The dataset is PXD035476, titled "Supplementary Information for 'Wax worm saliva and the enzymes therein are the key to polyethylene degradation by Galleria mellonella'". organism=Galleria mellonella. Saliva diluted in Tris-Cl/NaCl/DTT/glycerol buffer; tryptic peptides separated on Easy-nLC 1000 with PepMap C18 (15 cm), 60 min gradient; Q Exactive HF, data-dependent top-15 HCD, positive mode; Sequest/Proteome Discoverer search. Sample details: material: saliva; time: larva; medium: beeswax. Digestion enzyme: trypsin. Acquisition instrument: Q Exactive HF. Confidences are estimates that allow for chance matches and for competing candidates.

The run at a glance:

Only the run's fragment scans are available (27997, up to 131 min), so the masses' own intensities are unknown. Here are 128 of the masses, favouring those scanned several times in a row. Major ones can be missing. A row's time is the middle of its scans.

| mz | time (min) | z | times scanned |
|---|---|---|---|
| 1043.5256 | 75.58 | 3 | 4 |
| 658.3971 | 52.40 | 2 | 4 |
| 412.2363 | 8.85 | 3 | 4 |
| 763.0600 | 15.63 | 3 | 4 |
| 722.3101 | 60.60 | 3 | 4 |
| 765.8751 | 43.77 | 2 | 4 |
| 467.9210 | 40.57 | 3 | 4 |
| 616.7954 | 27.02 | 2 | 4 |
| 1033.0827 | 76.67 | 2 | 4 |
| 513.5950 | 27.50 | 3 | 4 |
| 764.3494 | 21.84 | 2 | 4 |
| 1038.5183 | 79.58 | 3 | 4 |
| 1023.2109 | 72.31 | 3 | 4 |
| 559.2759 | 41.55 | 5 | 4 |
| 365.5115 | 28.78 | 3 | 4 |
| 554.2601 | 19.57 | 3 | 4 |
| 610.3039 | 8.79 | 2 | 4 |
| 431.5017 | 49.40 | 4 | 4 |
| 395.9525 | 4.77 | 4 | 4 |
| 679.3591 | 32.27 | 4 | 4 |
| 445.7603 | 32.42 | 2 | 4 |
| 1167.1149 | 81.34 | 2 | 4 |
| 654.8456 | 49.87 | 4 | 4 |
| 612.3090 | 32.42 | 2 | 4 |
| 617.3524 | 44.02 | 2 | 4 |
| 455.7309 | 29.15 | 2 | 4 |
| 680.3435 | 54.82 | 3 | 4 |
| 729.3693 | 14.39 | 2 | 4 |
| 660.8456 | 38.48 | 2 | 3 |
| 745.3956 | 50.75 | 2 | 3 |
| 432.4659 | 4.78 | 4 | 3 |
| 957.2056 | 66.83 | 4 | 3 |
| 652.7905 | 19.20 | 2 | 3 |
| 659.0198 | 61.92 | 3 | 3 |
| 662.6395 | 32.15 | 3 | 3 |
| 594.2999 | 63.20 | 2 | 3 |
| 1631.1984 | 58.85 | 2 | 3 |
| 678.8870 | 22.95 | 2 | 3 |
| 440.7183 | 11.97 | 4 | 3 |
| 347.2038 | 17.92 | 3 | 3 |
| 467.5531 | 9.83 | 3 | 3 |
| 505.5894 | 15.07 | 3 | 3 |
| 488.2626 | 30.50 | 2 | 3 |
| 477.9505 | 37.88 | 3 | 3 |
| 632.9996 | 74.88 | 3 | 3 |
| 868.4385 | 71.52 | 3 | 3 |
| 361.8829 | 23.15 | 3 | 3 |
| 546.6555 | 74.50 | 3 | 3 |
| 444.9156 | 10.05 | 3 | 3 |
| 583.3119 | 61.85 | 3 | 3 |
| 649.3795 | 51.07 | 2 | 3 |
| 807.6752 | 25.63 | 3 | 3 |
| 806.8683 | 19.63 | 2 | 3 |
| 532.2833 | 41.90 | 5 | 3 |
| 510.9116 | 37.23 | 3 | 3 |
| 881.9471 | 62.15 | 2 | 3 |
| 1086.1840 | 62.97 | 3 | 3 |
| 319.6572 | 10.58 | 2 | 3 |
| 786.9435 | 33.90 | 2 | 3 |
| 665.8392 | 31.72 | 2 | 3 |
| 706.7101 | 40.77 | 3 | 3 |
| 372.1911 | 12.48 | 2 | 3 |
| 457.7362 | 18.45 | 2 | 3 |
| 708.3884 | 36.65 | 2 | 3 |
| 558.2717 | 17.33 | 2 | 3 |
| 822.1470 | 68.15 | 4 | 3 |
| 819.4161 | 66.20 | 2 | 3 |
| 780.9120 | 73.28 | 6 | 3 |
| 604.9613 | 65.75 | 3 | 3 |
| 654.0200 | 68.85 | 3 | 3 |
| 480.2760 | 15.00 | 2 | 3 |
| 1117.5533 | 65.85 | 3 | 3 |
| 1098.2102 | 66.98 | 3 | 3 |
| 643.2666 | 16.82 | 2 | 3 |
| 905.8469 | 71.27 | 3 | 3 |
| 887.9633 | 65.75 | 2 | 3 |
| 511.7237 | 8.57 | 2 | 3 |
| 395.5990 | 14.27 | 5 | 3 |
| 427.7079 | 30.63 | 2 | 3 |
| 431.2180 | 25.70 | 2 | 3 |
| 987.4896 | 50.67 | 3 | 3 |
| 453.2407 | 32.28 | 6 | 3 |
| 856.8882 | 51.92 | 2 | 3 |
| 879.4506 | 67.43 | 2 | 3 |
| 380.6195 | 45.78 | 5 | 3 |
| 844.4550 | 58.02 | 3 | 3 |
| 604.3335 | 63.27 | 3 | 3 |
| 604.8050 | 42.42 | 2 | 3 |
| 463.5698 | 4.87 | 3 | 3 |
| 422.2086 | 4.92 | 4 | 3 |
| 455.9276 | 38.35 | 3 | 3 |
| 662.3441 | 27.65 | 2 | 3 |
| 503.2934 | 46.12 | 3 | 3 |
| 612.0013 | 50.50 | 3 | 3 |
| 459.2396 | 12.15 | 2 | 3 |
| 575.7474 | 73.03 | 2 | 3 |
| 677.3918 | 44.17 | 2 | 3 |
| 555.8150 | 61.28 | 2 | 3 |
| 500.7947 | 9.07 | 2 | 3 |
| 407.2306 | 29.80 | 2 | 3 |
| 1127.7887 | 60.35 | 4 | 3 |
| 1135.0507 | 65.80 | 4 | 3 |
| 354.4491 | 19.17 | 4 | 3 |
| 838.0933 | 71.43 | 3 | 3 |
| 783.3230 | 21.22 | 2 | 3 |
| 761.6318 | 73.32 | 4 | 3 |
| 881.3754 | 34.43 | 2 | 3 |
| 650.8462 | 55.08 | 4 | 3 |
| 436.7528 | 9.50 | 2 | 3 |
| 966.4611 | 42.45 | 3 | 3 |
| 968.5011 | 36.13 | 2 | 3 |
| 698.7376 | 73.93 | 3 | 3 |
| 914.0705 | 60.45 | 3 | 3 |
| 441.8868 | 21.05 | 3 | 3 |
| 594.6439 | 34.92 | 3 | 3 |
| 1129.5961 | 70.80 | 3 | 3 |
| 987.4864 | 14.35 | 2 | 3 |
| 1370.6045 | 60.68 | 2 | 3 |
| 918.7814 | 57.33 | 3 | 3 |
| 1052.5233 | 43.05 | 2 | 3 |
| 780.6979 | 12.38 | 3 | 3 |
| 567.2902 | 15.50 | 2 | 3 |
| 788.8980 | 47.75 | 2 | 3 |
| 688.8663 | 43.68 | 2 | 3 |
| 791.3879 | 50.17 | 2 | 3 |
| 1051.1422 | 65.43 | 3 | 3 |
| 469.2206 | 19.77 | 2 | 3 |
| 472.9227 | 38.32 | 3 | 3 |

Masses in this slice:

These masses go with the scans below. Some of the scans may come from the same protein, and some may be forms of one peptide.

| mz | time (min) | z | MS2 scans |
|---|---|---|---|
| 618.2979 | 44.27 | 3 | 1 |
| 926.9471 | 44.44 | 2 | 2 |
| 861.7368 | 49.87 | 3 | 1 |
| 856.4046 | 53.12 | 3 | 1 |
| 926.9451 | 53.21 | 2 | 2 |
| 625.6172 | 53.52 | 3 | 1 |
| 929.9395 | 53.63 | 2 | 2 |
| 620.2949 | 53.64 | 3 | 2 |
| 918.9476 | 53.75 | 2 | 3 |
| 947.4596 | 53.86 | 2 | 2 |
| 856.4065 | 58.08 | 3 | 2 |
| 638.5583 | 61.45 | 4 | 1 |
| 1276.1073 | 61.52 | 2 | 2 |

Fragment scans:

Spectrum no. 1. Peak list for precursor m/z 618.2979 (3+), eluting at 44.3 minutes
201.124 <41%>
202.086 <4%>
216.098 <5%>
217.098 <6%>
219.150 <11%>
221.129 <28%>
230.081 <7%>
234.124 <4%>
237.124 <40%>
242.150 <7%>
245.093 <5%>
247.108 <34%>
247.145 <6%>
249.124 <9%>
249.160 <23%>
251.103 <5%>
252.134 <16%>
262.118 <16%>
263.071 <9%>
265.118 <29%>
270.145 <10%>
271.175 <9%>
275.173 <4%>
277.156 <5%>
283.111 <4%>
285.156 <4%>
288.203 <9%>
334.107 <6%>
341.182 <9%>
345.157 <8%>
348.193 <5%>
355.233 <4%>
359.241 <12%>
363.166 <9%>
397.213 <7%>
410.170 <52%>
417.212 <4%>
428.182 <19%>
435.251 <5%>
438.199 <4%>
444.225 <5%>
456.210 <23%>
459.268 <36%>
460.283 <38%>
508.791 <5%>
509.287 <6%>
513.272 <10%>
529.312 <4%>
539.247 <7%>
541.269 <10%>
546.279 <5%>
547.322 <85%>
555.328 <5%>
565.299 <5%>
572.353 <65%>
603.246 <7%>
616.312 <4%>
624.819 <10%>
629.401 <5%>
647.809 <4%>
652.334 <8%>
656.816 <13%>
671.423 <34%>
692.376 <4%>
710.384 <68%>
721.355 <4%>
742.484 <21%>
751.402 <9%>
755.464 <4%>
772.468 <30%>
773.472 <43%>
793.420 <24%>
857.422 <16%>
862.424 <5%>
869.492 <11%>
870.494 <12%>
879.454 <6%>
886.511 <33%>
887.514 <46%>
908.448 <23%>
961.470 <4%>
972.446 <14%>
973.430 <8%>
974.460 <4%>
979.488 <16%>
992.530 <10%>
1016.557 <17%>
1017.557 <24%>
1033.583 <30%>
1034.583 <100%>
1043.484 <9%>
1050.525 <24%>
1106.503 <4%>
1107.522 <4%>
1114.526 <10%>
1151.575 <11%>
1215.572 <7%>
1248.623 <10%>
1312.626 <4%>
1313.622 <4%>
Explained peaks:
547.322,y5
710.384,y6
410.170,b3-H2O
237.124,a2
460.283,y4
247.108,b2-H2O
265.118,b2
793.420,y7-CH4SO
1050.525,y10-CH4SO
908.448,y8-CH4SO
456.210,int PTAAD
428.182,b3
252.134,int PTA-H2O
979.488,y9-CH4SO
857.422,y7
972.446,y8
656.816,y12 2+
359.241,y3
1151.575,y11-CH4SO
1114.526,y10
541.269,b4
624.819,y12-CH4SO 2+
270.145,int PTA
513.272,a4
1248.623,y12-CH4SO
288.203,y2
1043.484,y9
341.182,int PTAA
271.175,y2-NH3
603.246,int PTAADM[Oxidation]
1215.572,y11
334.107,int ADM[Oxidation]
1313.622,y12 iso1
1312.626,y12
721.355,b6-H2O
692.376,y6-H2O
647.809,y12-H2O 2+
529.312,y5-H2O
Sequences that fit:
- YTYIPTAADM[Oxidation]YSTALR, probability 99%
From: Basic juvenile hormone-suppressible protein 1 (LOC113509921, A0A6J1WF64)

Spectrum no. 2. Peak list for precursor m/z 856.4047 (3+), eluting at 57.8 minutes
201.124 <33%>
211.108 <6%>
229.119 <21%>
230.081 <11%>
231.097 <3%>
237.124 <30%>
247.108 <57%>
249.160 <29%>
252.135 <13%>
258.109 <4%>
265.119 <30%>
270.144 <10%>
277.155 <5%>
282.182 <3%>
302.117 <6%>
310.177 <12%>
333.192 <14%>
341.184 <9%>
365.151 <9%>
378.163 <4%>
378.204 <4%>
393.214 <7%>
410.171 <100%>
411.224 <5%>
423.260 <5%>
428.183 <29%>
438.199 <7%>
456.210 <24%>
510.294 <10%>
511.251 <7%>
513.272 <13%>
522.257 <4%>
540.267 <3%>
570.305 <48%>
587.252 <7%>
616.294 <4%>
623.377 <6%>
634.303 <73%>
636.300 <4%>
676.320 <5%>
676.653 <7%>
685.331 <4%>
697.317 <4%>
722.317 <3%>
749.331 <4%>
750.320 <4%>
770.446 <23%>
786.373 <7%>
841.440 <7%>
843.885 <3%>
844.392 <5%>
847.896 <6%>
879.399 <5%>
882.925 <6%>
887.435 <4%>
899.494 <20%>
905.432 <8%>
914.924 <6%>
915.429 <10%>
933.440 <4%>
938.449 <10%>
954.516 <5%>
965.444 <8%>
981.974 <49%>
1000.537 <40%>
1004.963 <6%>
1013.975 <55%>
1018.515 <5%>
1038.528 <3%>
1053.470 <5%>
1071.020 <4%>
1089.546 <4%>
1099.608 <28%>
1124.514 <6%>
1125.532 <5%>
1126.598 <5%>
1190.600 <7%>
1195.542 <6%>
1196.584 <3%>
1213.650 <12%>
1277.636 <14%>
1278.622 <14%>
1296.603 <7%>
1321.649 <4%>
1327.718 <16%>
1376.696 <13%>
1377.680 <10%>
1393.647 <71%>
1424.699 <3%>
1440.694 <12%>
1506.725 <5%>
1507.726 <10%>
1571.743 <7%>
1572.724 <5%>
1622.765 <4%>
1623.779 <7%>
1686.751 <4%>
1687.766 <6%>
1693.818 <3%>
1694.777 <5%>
Compared with scan 1, the neutral mass is about 714.32 Da heavier. Recurring here: that scan's b2 and b3. Shifted by that mass, divided by the ion's charge: that scan's y7 to 1571.743 (y13 here), y8 to 1686.751 (y14 here), y12 2+ to 1013.975 (y18 2+ here).
Explained peaks:
410.171,b3-H2O
634.303,y5
247.108,b2-H2O
1013.975,y18 2+
981.974,y18-CH4SO 2+
570.305,y5-CH4SO
265.119,b2
237.124,a2
428.183,b3
456.210,int PTAAD
1277.636,y11
333.192,y2
252.135,int PTA-H2O
1376.696,y12-CH4SO
1440.694,y12
915.429,y16 2+ iso1
270.144,int PTA
341.184,int PTAA
965.444,y17 2+
905.432,y7
786.373,y13 2+
1571.743,y13
587.252,int PTAADM
1190.600,y10
1687.766,y14 iso1
882.925,y16-CH4SO 2+
914.924,y16 2+
1004.963,y18-H2O 2+
302.117,int PGM[Oxidation]
1126.598,y10-CH4SO
954.516,y8-CH4SO
1018.515,y8
879.399,y15 2+
844.392,y14 2+ iso1
685.331,y6-CH4SO
1686.751,y14
1089.546,y9
378.204,int TYI
258.109,int AAD
1622.765,y14-CH4SO
749.331,y6
843.885,y14 2+
Sequences that fit:
- YTYIPTAADMYSTALRDPGM[Oxidation]WK, probability 98%
From: Basic juvenile hormone-suppressible protein 1 (LOC113509921, A0A6J1WF64)

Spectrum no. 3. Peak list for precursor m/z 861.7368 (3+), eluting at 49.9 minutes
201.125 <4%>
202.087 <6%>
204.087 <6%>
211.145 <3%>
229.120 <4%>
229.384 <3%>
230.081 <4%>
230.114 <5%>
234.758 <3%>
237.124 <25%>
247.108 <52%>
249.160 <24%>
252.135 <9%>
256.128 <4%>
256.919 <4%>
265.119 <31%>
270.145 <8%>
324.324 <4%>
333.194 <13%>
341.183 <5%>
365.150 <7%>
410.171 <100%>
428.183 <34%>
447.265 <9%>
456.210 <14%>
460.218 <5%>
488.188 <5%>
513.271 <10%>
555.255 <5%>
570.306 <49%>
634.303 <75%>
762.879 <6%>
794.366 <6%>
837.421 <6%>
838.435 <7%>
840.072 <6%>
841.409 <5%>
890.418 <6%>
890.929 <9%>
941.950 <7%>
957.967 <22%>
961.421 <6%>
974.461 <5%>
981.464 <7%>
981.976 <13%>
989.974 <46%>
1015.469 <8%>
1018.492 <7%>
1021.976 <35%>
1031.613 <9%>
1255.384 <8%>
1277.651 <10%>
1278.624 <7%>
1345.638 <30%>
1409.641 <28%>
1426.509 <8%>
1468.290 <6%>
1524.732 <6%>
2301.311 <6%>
Against scan 2, the neutral mass is about 16.00 Da heavier. Recurring here: that scan's b2, b3, y2, y5 and y11. Moved by the same mass, divided by the ion's charge: scan 2's y13 2+ to 794.366, y18 2+ to 1021.976.
Explained peaks:
410.171,b3-H2O
634.303,y5
247.108,b2-H2O
570.306,y5-CH4SO
989.974,y18-CH4SO 2+
1021.976,y18 2+
428.183,b3
265.119,b2
237.124,a2
456.210,int PTAAD
333.194,y2
1277.651,y11
252.135,int PTA-H2O
270.145,int PTA
1015.469,b18-NH3 2+
794.366,y13 2+
341.183,int PTAA
211.145,int IP
Sequences that fit:
- YTYIPTAADM[Oxidation]YSTALRDPGM[Oxidation]WK, probability 85%
- other, probability 15%
From: Basic juvenile hormone-suppressible protein 1 (LOC113509921, A0A6J1WF64)

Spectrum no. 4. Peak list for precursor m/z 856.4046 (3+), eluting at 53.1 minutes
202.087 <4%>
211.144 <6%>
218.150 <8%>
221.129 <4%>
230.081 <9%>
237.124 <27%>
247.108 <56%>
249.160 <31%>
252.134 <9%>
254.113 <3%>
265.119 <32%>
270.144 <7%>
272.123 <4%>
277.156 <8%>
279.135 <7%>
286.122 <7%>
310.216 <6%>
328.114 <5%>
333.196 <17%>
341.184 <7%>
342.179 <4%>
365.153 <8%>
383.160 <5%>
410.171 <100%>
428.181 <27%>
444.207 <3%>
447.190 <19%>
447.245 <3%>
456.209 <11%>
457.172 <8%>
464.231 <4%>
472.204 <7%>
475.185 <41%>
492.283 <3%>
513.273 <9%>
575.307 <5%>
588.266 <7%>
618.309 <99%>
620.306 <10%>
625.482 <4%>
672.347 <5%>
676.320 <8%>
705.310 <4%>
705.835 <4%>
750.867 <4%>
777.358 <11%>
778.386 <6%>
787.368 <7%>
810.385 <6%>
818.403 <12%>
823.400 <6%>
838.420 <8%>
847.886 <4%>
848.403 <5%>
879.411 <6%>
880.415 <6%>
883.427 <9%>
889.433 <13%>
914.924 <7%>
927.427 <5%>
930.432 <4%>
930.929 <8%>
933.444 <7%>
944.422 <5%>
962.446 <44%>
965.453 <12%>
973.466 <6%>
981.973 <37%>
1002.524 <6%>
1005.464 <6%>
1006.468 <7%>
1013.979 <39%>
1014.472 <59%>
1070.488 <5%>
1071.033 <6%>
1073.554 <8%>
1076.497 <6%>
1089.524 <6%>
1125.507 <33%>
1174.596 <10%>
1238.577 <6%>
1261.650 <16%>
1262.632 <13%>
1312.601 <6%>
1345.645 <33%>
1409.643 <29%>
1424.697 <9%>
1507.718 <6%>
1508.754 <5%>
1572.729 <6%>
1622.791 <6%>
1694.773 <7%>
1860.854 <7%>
Same precursor as scan 2, but 5 min earlier. A modification may sit on another residue here, which would move the fragments between the two sites. The peaks in common include that scan's b2, b3, y2, y15 2+, y16 2+, y17 2+ and y18 2+.
Explained peaks:
410.171,b3-H2O
618.309,y5
1014.472,y18 2+ iso1
247.108,b2-H2O
1013.979,y18 2+
981.973,y18-CH4SO 2+
1125.507,b10-H2O
265.119,b2
249.160,int YI-CO
237.124,a2
428.181,b3
333.196,y2
1261.650,y11
889.433,y7
965.453,y17 2+
777.358,y13-H2O 2+
456.209,int PTAAD
620.306,b5-H2O
1174.596,y10
1424.697,y12
252.134,int PTA-H2O
1073.554,y9
277.156,int YI
914.924,y16 2+
933.444,y17-CH4SO 2+
270.144,int PTA
341.184,int PTAA
472.204,int PGMW
286.122,int PGM
1002.524,y8
211.144,int IP
1005.464,y18-NH3 2+
879.411,y15 2+
464.231,y3
Sequences that fit:
- YTYIPTAADM[Oxidation]YSTALRDPGMWK, probability 99%
From: Basic juvenile hormone-suppressible protein 1 (LOC113509921, A0A6J1WF64)

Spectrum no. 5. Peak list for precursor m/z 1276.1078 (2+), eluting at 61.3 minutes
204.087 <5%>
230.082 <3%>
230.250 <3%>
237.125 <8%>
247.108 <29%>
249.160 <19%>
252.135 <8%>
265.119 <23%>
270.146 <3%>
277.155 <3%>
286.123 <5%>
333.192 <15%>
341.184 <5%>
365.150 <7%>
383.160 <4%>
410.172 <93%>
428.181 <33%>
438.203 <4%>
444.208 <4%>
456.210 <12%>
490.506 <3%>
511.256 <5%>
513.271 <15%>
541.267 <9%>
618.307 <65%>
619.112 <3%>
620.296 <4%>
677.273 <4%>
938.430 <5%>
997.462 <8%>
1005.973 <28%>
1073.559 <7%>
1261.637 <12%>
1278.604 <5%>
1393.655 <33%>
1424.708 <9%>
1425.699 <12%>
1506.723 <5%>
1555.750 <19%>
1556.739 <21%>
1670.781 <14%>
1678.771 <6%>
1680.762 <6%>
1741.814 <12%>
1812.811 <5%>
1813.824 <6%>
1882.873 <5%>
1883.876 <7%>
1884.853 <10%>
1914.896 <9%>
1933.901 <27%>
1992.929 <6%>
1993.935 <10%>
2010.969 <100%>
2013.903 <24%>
Relative to scan 4, the neutral mass is about 15.99 Da lighter. Recurring here: that scan's b2, b3, y2, y5, y9, y11 and y12. Shifted by that mass, divided by the ion's charge: that scan's y18 2+ to 1005.973.
Explained peaks:
2010.969,y18
410.172,b3-H2O
618.307,y5
428.181,b3
247.108,b2-H2O
1005.973,y18 2+
1933.901,b17
2013.903,b18-NH3
265.119,b2
1555.750,y13
249.160,int YI-CO
513.271,a4
333.192,y2
1670.781,y14
456.210,int PTAAD
1741.814,y15
1425.699,y12 iso1
1261.637,y11
1993.935,y18-NH3
1424.708,y12
541.267,b4
997.462,y18-NH3 2+
252.135,int PTA-H2O
237.125,a2
1073.559,y9
1992.929,y18-H2O
341.184,int PTAA
286.123,int PGM
270.146,int PTA
277.155,int YI
Sequences that fit:
- YTYIPTAADMYSTALRDPGMWK, probability 99%
From: Basic juvenile hormone-suppressible protein 1 (LOC113509921, A0A6J1WF64)

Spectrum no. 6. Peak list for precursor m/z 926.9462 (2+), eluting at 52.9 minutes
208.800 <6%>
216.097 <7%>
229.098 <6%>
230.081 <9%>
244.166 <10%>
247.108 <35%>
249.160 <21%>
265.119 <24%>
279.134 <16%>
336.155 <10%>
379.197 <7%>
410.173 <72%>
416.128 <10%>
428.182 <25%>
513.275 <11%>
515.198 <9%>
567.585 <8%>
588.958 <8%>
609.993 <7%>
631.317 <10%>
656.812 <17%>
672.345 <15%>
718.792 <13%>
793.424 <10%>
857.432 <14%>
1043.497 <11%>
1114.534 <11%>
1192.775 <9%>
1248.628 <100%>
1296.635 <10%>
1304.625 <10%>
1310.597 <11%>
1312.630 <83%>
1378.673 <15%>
Same neutral mass as scan 1, in a different charge state, but 9 min later. Recurring here: scan 1's b2, b3, y7, y9, y10, y12 and y12 2+.
Explained peaks:
1248.628,y12-CH4SO
1312.630,y12
410.173,b3-H2O
247.108,b2-H2O
428.182,b3
265.119,b2
656.812,y12 2+
857.432,y7
1114.534,y10
1043.497,y9
793.424,y7-CH4SO
Sequences that fit:
- YTYIPTAADM[Oxidation]YSTALR, probability 90%
From: Basic juvenile hormone-suppressible protein 1 (LOC113509921, A0A6J1WF64)

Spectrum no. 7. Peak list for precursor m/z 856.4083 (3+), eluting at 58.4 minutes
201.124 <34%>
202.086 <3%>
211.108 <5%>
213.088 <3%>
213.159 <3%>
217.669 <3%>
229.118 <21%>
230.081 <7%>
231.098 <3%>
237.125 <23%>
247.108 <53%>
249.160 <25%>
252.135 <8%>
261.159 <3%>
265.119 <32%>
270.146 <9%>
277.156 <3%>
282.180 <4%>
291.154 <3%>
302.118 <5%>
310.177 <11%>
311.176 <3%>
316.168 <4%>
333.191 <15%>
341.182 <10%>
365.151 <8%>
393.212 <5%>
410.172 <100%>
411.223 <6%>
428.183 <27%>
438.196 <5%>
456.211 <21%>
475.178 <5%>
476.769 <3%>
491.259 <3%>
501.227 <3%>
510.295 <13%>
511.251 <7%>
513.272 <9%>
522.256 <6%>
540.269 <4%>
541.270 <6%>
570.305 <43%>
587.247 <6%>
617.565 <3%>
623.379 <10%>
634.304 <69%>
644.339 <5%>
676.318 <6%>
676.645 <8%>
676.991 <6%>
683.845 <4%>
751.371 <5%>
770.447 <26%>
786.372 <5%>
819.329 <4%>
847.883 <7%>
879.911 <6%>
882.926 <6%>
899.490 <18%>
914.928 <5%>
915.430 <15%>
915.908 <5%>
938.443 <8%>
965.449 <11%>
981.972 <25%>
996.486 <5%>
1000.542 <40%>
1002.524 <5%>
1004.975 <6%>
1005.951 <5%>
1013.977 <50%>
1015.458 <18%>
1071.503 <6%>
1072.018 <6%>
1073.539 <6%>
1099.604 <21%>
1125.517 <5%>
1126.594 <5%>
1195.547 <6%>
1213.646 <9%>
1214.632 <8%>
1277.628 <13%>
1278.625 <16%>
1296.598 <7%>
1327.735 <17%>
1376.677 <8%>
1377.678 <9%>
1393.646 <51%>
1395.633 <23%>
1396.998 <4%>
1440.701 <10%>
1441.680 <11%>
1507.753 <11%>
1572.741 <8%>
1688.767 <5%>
Same precursor as scan 2. Shared peaks include scan 2's y2, y5, y11, y12, y13 2+, y16 2+, y17 2+ and y18 2+.
Explained peaks:
410.172,b3-H2O
634.304,y5
247.108,b2-H2O
1013.977,y18 2+
570.305,y5-CH4SO
265.119,b2
428.183,b3
981.972,y18-CH4SO 2+
237.125,a2
456.211,int PTAAD
1278.625,y11 iso1
333.191,y2
1277.628,y11
965.449,y17 2+
1440.701,y12
341.182,int PTAA
513.272,a4
270.146,int PTA
252.135,int PTA-H2O
541.270,b4
882.926,y16-CH4SO 2+
1004.975,y18-H2O 2+
587.247,int PTAADM
996.486,b9
302.118,int PGM[Oxidation]
786.372,y13 2+
914.928,y16 2+
316.168,y2-NH3
Sequences that fit:
- YTYIPTAADMYSTALRDPGM[Oxidation]WK, probability 85%
- other, probability 15%
From: Basic juvenile hormone-suppressible protein 1 (LOC113509921, A0A6J1WF64)

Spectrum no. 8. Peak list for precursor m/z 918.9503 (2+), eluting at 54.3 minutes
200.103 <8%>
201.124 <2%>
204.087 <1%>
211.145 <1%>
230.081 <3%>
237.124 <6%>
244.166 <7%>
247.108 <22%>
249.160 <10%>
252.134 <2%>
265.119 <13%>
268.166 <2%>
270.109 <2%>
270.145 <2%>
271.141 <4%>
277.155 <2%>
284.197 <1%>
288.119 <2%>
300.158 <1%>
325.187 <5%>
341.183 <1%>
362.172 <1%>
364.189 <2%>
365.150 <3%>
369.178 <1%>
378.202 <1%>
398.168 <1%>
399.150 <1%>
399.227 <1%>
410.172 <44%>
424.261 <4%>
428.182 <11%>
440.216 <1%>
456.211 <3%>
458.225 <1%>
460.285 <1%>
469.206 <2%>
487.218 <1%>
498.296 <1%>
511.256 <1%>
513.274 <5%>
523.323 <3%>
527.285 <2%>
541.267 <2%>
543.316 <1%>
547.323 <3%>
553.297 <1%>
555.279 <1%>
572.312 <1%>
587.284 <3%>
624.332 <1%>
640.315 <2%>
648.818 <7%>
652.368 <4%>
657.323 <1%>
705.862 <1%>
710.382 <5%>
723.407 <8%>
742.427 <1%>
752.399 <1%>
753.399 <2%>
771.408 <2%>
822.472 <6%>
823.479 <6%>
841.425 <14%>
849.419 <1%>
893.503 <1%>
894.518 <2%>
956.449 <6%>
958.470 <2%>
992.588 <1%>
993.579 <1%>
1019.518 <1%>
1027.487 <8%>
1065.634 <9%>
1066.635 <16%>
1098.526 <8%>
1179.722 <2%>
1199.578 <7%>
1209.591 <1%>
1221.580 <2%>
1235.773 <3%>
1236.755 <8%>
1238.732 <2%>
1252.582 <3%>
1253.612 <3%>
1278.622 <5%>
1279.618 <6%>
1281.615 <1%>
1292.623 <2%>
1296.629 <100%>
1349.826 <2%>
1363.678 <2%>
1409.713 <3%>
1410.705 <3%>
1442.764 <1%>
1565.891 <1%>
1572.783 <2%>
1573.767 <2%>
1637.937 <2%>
Relative to scan 1, the neutral mass is about 15.99 Da lighter. The peaks in common include that scan's b2, b3, b4, y4, y5 and y6. Shifted by that mass: that scan's y7 to 841.425, y8 to 956.449, y9 to 1027.487, y10 to 1098.526, y11 to 1199.578.
Explained peaks:
1296.629,y12
410.172,b3-H2O
247.108,b2-H2O
841.425,y7
265.119,b2
428.182,b3
249.160,int YI-CO
1027.487,y9
1098.526,y10
648.818,y12 2+
1199.578,y11
237.124,a2
956.449,y8
1279.618,y12-H2O iso1
513.274,a4
1278.622,y12-H2O
710.382,y6
1410.705,y13 iso1
1409.713,y13
547.323,y5
456.211,int PTAAD
252.134,int PTA-H2O
277.155,int YI
541.267,b4
270.145,int PTA
1572.783,y14
341.183,int PTAA
378.202,int TYI
211.145,int IP
460.285,y4
Sequences that fit:
- YTYIPTAADMYSTALR, probability 99%
From: Basic juvenile hormone-suppressible protein 1 (LOC113509921, A0A6J1WF64)
Probably co-isolated: AQASELGLPVQVVEAVPK (2+), giving b2 200.103, y2 244.166, b3 271.141, b5 487.218, y5 543.316, b7 657.323, y10 1065.634

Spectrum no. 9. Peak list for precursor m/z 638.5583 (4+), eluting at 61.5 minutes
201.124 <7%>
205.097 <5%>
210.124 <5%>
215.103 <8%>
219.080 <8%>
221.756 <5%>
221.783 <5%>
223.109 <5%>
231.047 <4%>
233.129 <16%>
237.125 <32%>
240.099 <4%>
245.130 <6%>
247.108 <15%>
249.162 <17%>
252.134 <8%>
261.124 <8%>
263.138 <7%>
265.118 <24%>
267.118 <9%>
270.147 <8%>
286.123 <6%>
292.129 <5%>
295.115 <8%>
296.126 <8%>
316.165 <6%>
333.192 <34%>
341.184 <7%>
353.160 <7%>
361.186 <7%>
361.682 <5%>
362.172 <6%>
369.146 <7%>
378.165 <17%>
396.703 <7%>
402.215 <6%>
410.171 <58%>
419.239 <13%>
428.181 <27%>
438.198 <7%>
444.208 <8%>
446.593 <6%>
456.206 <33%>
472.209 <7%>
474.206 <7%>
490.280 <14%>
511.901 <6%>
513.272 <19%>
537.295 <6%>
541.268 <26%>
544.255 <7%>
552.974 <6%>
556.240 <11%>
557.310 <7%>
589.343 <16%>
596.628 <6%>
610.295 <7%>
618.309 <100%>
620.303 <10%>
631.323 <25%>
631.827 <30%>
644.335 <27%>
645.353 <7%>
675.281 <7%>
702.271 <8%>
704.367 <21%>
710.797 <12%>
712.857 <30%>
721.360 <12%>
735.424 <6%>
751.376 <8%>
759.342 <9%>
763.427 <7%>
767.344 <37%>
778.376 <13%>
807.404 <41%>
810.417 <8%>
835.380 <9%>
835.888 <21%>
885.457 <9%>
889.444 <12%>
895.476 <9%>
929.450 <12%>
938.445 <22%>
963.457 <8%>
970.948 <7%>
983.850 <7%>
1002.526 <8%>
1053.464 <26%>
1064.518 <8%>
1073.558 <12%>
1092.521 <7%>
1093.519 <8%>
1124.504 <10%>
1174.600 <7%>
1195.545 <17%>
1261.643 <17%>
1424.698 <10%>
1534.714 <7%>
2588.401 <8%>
The same neutral mass as scan 5, in a different charge state and at about the same time. The peaks in common include that scan's b2, b3, b4, y2, y5, y9, y11 and y12.
Explained peaks:
618.309,y5
410.171,b3-H2O
333.192,y2
237.125,a2
631.827,y11 2+ iso1
712.857,y12 2+
428.181,b3
541.268,b4
631.323,y11 2+
265.118,b2
835.888,y14 2+
513.272,a4
1261.643,y11
247.108,b2-H2O
778.376,y13 2+
889.444,y7
1073.558,y9
721.360,b6-H2O
620.303,b5-H2O
1424.698,y12
252.134,int PTA-H2O
270.147,int PTA
1002.526,y8
810.417,b7
1174.600,y10
341.184,int PTAA
286.123,int PGM
316.165,y2-NH3
Sequences that fit:
- YTYIPTAADMYSTALRDPGMWK, probability 99%
From: Basic juvenile hormone-suppressible protein 1 (LOC113509921, A0A6J1WF64)

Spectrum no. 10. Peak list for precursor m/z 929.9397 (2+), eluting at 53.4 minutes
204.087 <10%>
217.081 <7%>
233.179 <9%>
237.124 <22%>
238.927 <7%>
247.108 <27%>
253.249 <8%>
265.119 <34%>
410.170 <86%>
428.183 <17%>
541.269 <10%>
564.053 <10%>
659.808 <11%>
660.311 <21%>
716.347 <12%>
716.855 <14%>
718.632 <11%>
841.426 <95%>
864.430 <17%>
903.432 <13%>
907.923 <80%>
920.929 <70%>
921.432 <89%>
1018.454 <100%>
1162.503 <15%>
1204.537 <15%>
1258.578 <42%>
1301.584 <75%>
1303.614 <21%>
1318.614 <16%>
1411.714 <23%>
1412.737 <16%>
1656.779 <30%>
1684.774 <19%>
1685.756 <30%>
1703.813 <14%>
Explained peaks: none made
Sequences that fit: no reliable match

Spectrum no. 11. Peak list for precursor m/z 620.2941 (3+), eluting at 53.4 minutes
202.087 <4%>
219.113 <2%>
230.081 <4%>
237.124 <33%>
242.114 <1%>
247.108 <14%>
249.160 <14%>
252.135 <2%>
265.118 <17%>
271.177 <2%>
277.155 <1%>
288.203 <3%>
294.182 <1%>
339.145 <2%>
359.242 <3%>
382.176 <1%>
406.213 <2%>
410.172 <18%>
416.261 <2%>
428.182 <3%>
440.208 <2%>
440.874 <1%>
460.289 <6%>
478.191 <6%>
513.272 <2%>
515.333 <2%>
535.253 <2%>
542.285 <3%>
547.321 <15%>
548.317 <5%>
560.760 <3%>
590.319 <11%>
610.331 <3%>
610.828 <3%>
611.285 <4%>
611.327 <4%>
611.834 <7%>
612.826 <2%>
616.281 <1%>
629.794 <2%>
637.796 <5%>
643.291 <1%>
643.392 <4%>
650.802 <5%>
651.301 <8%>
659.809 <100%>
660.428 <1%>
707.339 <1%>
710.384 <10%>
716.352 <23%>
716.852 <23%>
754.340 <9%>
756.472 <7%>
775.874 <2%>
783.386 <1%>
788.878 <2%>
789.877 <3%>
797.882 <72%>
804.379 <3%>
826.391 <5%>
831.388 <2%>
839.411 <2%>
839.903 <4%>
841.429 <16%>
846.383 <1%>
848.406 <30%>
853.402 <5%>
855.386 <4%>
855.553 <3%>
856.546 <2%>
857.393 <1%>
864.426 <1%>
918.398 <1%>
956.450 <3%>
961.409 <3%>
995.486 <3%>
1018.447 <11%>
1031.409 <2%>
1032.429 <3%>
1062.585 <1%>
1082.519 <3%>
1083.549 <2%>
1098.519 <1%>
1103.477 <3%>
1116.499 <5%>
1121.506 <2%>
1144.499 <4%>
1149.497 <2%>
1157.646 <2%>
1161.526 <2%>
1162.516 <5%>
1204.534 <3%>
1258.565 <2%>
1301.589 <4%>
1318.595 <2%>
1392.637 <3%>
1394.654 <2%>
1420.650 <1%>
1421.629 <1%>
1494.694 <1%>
Compared with scan 8, the neutral mass is about 21.97 Da heavier. Recurring here: scan 8's b2, b3, y4, y5, y6 and y7. Moved by the same mass, divided by the ion's charge: that scan's y12 2+ to 659.809.
Explained peaks:
659.809,y12 2+
797.882,y14 2+
237.124,a2
848.406,y15 2+
716.852,y13 2+ iso1
716.352,y13 2+
410.172,b3-H2O
265.118,b2
841.429,y7
547.321,y5
247.108,b2-H2O
249.160,int YI-CO
1018.447,b9
710.384,y6
651.301,y12-NH3 2+
460.289,y4
478.191,int PTAAD[Cation:Na]
650.802,y12-H2O 2+
1301.589,y12-NH3
611.285,y11 2+
560.760,y10 2+
1103.477,y10-NH3
961.409,y8-NH3
1204.534,y11-NH3
359.242,y3
288.203,y2
428.182,b3
271.177,y2-NH3
1149.497,b10
788.878,y14-H2O 2+
277.155,int YI
707.339,y13-H2O 2+
Sequences that fit:
- YTYIPTAADMYSTALR with a sodium ion in place of a proton (+21.982 Da); the site is not settled, probability 90%
From: Basic juvenile hormone-suppressible protein 1 (LOC113509921, A0A6J1WF64)

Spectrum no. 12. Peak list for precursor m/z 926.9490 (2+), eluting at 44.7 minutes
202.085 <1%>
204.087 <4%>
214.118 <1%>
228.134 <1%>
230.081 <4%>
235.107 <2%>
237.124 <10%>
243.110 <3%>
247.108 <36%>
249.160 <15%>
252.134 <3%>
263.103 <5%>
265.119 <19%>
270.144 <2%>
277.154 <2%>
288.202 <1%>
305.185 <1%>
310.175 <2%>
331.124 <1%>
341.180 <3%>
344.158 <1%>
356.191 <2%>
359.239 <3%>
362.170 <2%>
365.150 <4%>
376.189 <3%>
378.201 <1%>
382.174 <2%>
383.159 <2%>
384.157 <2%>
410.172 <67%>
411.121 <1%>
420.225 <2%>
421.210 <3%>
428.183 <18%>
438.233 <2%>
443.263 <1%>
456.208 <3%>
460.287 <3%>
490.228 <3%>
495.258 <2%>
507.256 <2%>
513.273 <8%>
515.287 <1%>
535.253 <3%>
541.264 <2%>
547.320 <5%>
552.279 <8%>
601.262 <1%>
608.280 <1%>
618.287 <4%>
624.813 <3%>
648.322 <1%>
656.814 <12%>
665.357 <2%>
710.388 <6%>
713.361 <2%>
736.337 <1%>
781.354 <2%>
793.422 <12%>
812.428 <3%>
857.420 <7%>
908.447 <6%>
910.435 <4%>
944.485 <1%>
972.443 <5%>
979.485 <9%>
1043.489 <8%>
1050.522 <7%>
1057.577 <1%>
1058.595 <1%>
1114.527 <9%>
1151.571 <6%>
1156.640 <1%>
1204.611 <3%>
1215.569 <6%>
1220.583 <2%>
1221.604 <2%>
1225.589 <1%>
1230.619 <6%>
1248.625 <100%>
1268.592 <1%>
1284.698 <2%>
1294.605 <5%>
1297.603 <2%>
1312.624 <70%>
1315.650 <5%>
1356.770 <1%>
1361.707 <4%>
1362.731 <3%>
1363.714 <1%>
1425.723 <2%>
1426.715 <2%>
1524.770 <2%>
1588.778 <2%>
Same precursor as scan 6, but 8 min earlier. The peaks in common include that scan's b2, b3, y7, y9, y10, y12 and y12 2+.
Explained peaks:
1248.625,y12-CH4SO
1312.624,y12
410.172,b3-H2O
247.108,b2-H2O
265.119,b2
428.183,b3
249.160,int YI-CO
656.814,y12 2+
793.422,y7-CH4SO
237.124,a2
1114.527,y10
979.485,y9-CH4SO
513.273,a4
1043.489,y9
857.420,y7
1050.522,y10-CH4SO
1215.569,y11
1151.571,y11-CH4SO
710.388,y6
908.447,y8-CH4SO
972.443,y8
1294.605,y12-H2O
547.320,y5
1361.707,y13-CH4SO
624.813,y12-CH4SO 2+
252.134,int PTA-H2O
456.208,int PTAAD
460.287,y4
341.180,int PTAA
359.239,y3
1426.715,y13 iso1
270.144,int PTA
1425.723,y13
541.264,b4
277.154,int YI
1524.770,y14-CH4SO
713.361,y13 2+
1588.778,y14
378.201,int TYI
608.280,y11 2+
443.263,y4-NH3
288.202,y2
Sequences that fit:
- YTYIPTAADM[Oxidation]YSTALR, probability 99%
From: Basic juvenile hormone-suppressible protein 1 (LOC113509921, A0A6J1WF64)

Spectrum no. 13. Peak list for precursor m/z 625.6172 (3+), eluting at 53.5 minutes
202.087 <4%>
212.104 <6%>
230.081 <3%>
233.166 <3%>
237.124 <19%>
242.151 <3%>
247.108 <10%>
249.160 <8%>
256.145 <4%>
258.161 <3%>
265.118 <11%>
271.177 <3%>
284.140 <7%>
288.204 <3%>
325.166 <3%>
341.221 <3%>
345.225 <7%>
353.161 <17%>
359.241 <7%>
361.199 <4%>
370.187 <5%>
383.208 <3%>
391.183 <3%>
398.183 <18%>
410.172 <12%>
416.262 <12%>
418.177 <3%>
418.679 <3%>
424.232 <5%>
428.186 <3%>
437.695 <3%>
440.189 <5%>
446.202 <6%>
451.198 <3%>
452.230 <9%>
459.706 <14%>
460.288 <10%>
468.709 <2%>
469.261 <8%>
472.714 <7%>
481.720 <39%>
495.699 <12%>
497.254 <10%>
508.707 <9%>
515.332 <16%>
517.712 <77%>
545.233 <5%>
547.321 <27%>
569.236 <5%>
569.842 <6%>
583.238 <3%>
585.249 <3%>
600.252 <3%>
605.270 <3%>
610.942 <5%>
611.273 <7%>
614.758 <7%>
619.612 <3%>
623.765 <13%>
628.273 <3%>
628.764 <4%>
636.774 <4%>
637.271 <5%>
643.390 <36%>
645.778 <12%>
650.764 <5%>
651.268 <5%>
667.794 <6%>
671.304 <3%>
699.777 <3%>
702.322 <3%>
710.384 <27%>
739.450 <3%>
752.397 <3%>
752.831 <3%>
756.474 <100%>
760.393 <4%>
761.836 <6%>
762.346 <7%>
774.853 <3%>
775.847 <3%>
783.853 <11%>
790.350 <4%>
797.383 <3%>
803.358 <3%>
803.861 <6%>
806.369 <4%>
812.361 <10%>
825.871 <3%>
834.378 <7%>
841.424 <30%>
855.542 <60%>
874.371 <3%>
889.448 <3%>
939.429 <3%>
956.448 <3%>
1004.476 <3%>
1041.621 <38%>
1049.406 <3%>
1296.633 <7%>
Relative to scan 8, this peptide measures about 37.94 Da heavier. Shared peaks include scan 8's b2, b3, y4, y5, y6 and y7. Shifted by that mass, divided by the ion's charge: that scan's y12 2+ to 667.794.
Explained peaks:
841.424,y7
710.384,y6
547.321,y5
237.124,a2
410.172,b3-H2O
265.118,b2
247.108,b2-H2O
460.288,y4
359.241,y3
667.794,y12 2+
288.204,y2
271.177,y2-NH3
619.612,parent-H2O 3+
428.186,b3
Sequences that fit:
- YTYIPTAADMYSTALR, carrying a calcium ion in place of two protons (+37.947 Da) at an undetermined site, probability 90%
From: Basic juvenile hormone-suppressible protein 1 (LOC113509921, A0A6J1WF64)

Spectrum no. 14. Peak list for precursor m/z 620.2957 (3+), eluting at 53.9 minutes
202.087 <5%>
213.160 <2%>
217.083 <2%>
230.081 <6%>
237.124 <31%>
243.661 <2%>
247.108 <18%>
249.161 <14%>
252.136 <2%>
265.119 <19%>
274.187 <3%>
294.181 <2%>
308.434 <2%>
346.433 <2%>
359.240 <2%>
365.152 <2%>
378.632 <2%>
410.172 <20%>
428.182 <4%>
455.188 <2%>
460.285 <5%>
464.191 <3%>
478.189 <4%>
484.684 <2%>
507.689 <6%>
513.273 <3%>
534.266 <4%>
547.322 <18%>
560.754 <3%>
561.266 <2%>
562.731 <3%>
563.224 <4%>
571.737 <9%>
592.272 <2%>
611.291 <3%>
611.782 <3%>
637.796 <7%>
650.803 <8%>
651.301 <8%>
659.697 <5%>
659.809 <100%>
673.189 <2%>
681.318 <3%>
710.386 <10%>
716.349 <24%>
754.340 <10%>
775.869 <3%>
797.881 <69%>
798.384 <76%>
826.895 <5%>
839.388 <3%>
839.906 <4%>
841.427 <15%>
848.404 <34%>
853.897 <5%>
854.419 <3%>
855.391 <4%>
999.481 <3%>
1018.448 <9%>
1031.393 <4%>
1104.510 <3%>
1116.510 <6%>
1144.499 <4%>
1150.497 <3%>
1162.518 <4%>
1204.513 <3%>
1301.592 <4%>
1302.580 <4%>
Same precursor as scan 11. Shared peaks include that scan's y5, y6, y7, y10 2+, y12 2+, y13 2+, y14 2+ and y15 2+.
Explained peaks:
659.809,y12 2+
798.384,y14 2+ iso1
797.881,y14 2+
848.404,y15 2+
237.124,a2
716.349,y13 2+
410.172,b3-H2O
265.119,b2
247.108,b2-H2O
547.322,y5
841.427,y7
710.386,y6
1018.448,b9
651.301,y12-NH3 2+
650.803,y12-H2O 2+
460.285,y4
428.182,b3
478.189,int PTAAD[Cation:Na]
1301.592,y12-NH3
839.388,y15-H2O 2+
560.754,y10 2+
1204.513,y11-NH3
359.240,y3
Sequences that fit:
- YTYIPTAADMYSTALR plus a sodium ion in place of a proton (+21.982 Da), site not determined, probability 90%
From: Basic juvenile hormone-suppressible protein 1 (LOC113509921, A0A6J1WF64)

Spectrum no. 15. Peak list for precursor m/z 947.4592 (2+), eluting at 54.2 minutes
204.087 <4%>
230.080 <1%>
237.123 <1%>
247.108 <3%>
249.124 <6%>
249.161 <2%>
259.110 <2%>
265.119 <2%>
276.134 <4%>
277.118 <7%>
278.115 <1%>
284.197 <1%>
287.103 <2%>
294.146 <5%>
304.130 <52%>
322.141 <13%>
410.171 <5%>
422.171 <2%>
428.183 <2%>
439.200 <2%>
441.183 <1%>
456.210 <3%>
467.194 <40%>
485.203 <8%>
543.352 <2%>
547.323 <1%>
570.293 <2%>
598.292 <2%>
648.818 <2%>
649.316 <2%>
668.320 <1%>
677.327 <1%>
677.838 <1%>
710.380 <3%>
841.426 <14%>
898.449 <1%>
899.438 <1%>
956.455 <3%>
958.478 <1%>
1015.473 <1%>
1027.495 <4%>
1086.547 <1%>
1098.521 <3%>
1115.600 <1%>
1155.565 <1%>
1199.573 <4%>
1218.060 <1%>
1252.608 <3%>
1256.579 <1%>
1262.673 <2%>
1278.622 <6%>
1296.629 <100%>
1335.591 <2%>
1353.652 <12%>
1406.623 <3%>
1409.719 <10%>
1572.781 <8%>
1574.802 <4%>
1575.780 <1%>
Against scan 8, this peptide measures about 57.02 Da heavier. Recurring here: scan 8's y8, y9, y10, y11, y12, y12 2+, y13 and y14. Moved by the same mass: that scan's b2 to 322.141, b3 to 485.203, b4 to 598.292.
Explained peaks:
1296.629,y12
304.130,b2-H2O
467.194,b3-H2O
841.426,y7
322.141,b2
1409.719,y13
1572.781,y14
485.203,b3
1278.622,y12-H2O
294.146,a2
1027.495,y9
1199.573,y11
1098.521,y10
956.455,y8
247.108,int TY-H2O
710.380,y6
456.210,int PTAAD
265.119,int TY
598.292,b4
649.316,y12 2+ iso1
570.293,a4
648.818,y12 2+
677.327,b5-H2O
547.323,y5
237.123,int TY-CO
Sequences that fit:
- [Carbamidomethyl]-YTYIPTAADMYSTALR, probability 75%
- other, probability 25%
From: Basic juvenile hormone-suppressible protein 1 (LOC113509921, A0A6J1WF64), if the peptide is right

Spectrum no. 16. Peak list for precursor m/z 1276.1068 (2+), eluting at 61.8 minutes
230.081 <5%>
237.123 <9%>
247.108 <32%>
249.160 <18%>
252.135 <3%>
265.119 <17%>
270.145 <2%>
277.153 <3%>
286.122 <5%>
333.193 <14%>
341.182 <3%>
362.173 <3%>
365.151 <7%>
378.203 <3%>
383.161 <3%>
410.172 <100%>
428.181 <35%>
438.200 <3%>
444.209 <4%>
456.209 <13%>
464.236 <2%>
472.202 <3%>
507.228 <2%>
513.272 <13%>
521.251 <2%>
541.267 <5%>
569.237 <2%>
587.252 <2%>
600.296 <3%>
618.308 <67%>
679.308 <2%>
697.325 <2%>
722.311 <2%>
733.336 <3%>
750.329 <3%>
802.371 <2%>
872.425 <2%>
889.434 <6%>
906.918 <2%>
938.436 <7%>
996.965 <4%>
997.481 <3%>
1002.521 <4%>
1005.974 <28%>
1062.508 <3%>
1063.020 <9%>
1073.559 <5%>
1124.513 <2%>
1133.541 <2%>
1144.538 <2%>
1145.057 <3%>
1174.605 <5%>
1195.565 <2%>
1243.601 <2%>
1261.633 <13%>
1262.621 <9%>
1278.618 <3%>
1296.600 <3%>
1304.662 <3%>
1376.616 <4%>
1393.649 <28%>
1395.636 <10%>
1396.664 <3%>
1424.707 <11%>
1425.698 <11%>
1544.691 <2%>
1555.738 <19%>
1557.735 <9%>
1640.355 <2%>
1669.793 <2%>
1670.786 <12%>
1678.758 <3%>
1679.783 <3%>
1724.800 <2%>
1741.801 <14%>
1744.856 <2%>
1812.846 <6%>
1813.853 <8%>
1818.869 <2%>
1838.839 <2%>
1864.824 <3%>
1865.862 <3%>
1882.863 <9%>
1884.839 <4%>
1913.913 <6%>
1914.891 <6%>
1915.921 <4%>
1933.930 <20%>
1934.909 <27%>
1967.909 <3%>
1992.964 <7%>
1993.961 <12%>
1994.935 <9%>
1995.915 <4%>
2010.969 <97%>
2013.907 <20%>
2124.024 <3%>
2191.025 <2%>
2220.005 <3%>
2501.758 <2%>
The same precursor as scan 5. Shared peaks include scan 5's y9, y11, y12, y13, y14, y15, y18 and y18 2+.
Explained peaks:
410.172,b3-H2O
2010.969,y18
618.308,y5
428.181,b3
247.108,b2-H2O
1005.974,y18 2+
1933.930,b17
2013.907,b18-NH3
1555.738,y13
249.160,int YI-CO
265.119,b2
1741.801,y15
333.193,y2
456.209,int PTAAD
513.272,a4
1261.633,y11
1670.786,y14
1993.961,y18-H2O iso1
1425.698,y12 iso1
1424.707,y12
237.123,a2
1813.853,y16 iso1
1992.964,y18-H2O
1812.846,y16
1913.913,y17
889.434,y7
286.122,int PGM
1073.559,y9
541.267,b4
1174.605,y10
1002.521,y8
1915.921,b17-H2O
996.965,y18-H2O 2+
252.135,int PTA-H2O
733.336,y6
472.202,int PGMW
341.182,int PTAA
378.203,int TYI
1062.508,y19 2+
277.153,int YI
2124.024,y19
587.252,int PTAADM
270.145,int PTA
1724.800,y15-NH3
521.251,y4
906.918,y16 2+
872.425,y7-NH3
464.236,y3
1818.869,b16
Sequences that fit:
- YTYIPTAADMYSTALRDPGMWK, probability 99%
From: Basic juvenile hormone-suppressible protein 1 (LOC113509921, A0A6J1WF64)

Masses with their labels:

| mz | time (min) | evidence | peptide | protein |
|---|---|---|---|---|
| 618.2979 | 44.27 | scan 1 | YTYIPTAADM[Oxidation]YSTALR | Basic juvenile hormone-suppressible protein 1 (A0A6J1WF64) |
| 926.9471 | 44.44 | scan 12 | YTYIPTAADM[Oxidation]YSTALR | Basic juvenile hormone-suppressible protein 1 (A0A6J1WF64) |
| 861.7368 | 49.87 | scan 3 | YTYIPTAADM[Oxidation]YSTALRDPGM[Oxidation]WK | Basic juvenile hormone-suppressible protein 1 (A0A6J1WF64) |
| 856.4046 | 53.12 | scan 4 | YTYIPTAADM[Oxidation]YSTALRDPGMWK | Basic juvenile hormone-suppressible protein 1 (A0A6J1WF64) |
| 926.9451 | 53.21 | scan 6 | YTYIPTAADM[Oxidation]YSTALR | Basic juvenile hormone-suppressible protein 1 (A0A6J1WF64) |
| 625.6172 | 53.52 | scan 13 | YTYIPTAADMYSTALR with a calcium ion in place of two protons (+37.947 Da); the site is not settled | Basic juvenile hormone-suppressible protein 1 (A0A6J1WF64) |
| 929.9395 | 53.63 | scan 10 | unassigned | - |
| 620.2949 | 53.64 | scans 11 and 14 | YTYIPTAADMYSTALR plus a sodium ion in place of a proton (+21.982 Da), site not determined | Basic juvenile hormone-suppressible protein 1 (A0A6J1WF64) |
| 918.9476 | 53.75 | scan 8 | YTYIPTAADMYSTALR | Basic juvenile hormone-suppressible protein 1 (A0A6J1WF64) |
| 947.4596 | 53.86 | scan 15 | [Carbamidomethyl]-YTYIPTAADMYSTALR (uncertain) | Basic juvenile hormone-suppressible protein 1 (A0A6J1WF64), if the peptide is right |
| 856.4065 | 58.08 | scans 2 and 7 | YTYIPTAADMYSTALRDPGM[Oxidation]WK | Basic juvenile hormone-suppressible protein 1 (A0A6J1WF64) |
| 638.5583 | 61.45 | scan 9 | YTYIPTAADMYSTALRDPGMWK | Basic juvenile hormone-suppressible protein 1 (A0A6J1WF64) |
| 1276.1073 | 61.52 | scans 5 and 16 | YTYIPTAADMYSTALRDPGMWK | Basic juvenile hormone-suppressible protein 1 (A0A6J1WF64) |

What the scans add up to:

- Scans 1, 2, 3, 4, 5, 6, 7, 8, 9, 11, 12, 13, 14 and 16: 2 peptides of Basic juvenile hormone-suppressible protein 1 (LOC113509921, A0A6J1WF64). These scans cover residues 415-436 of its 752 residues. Scan 15 may belong here too.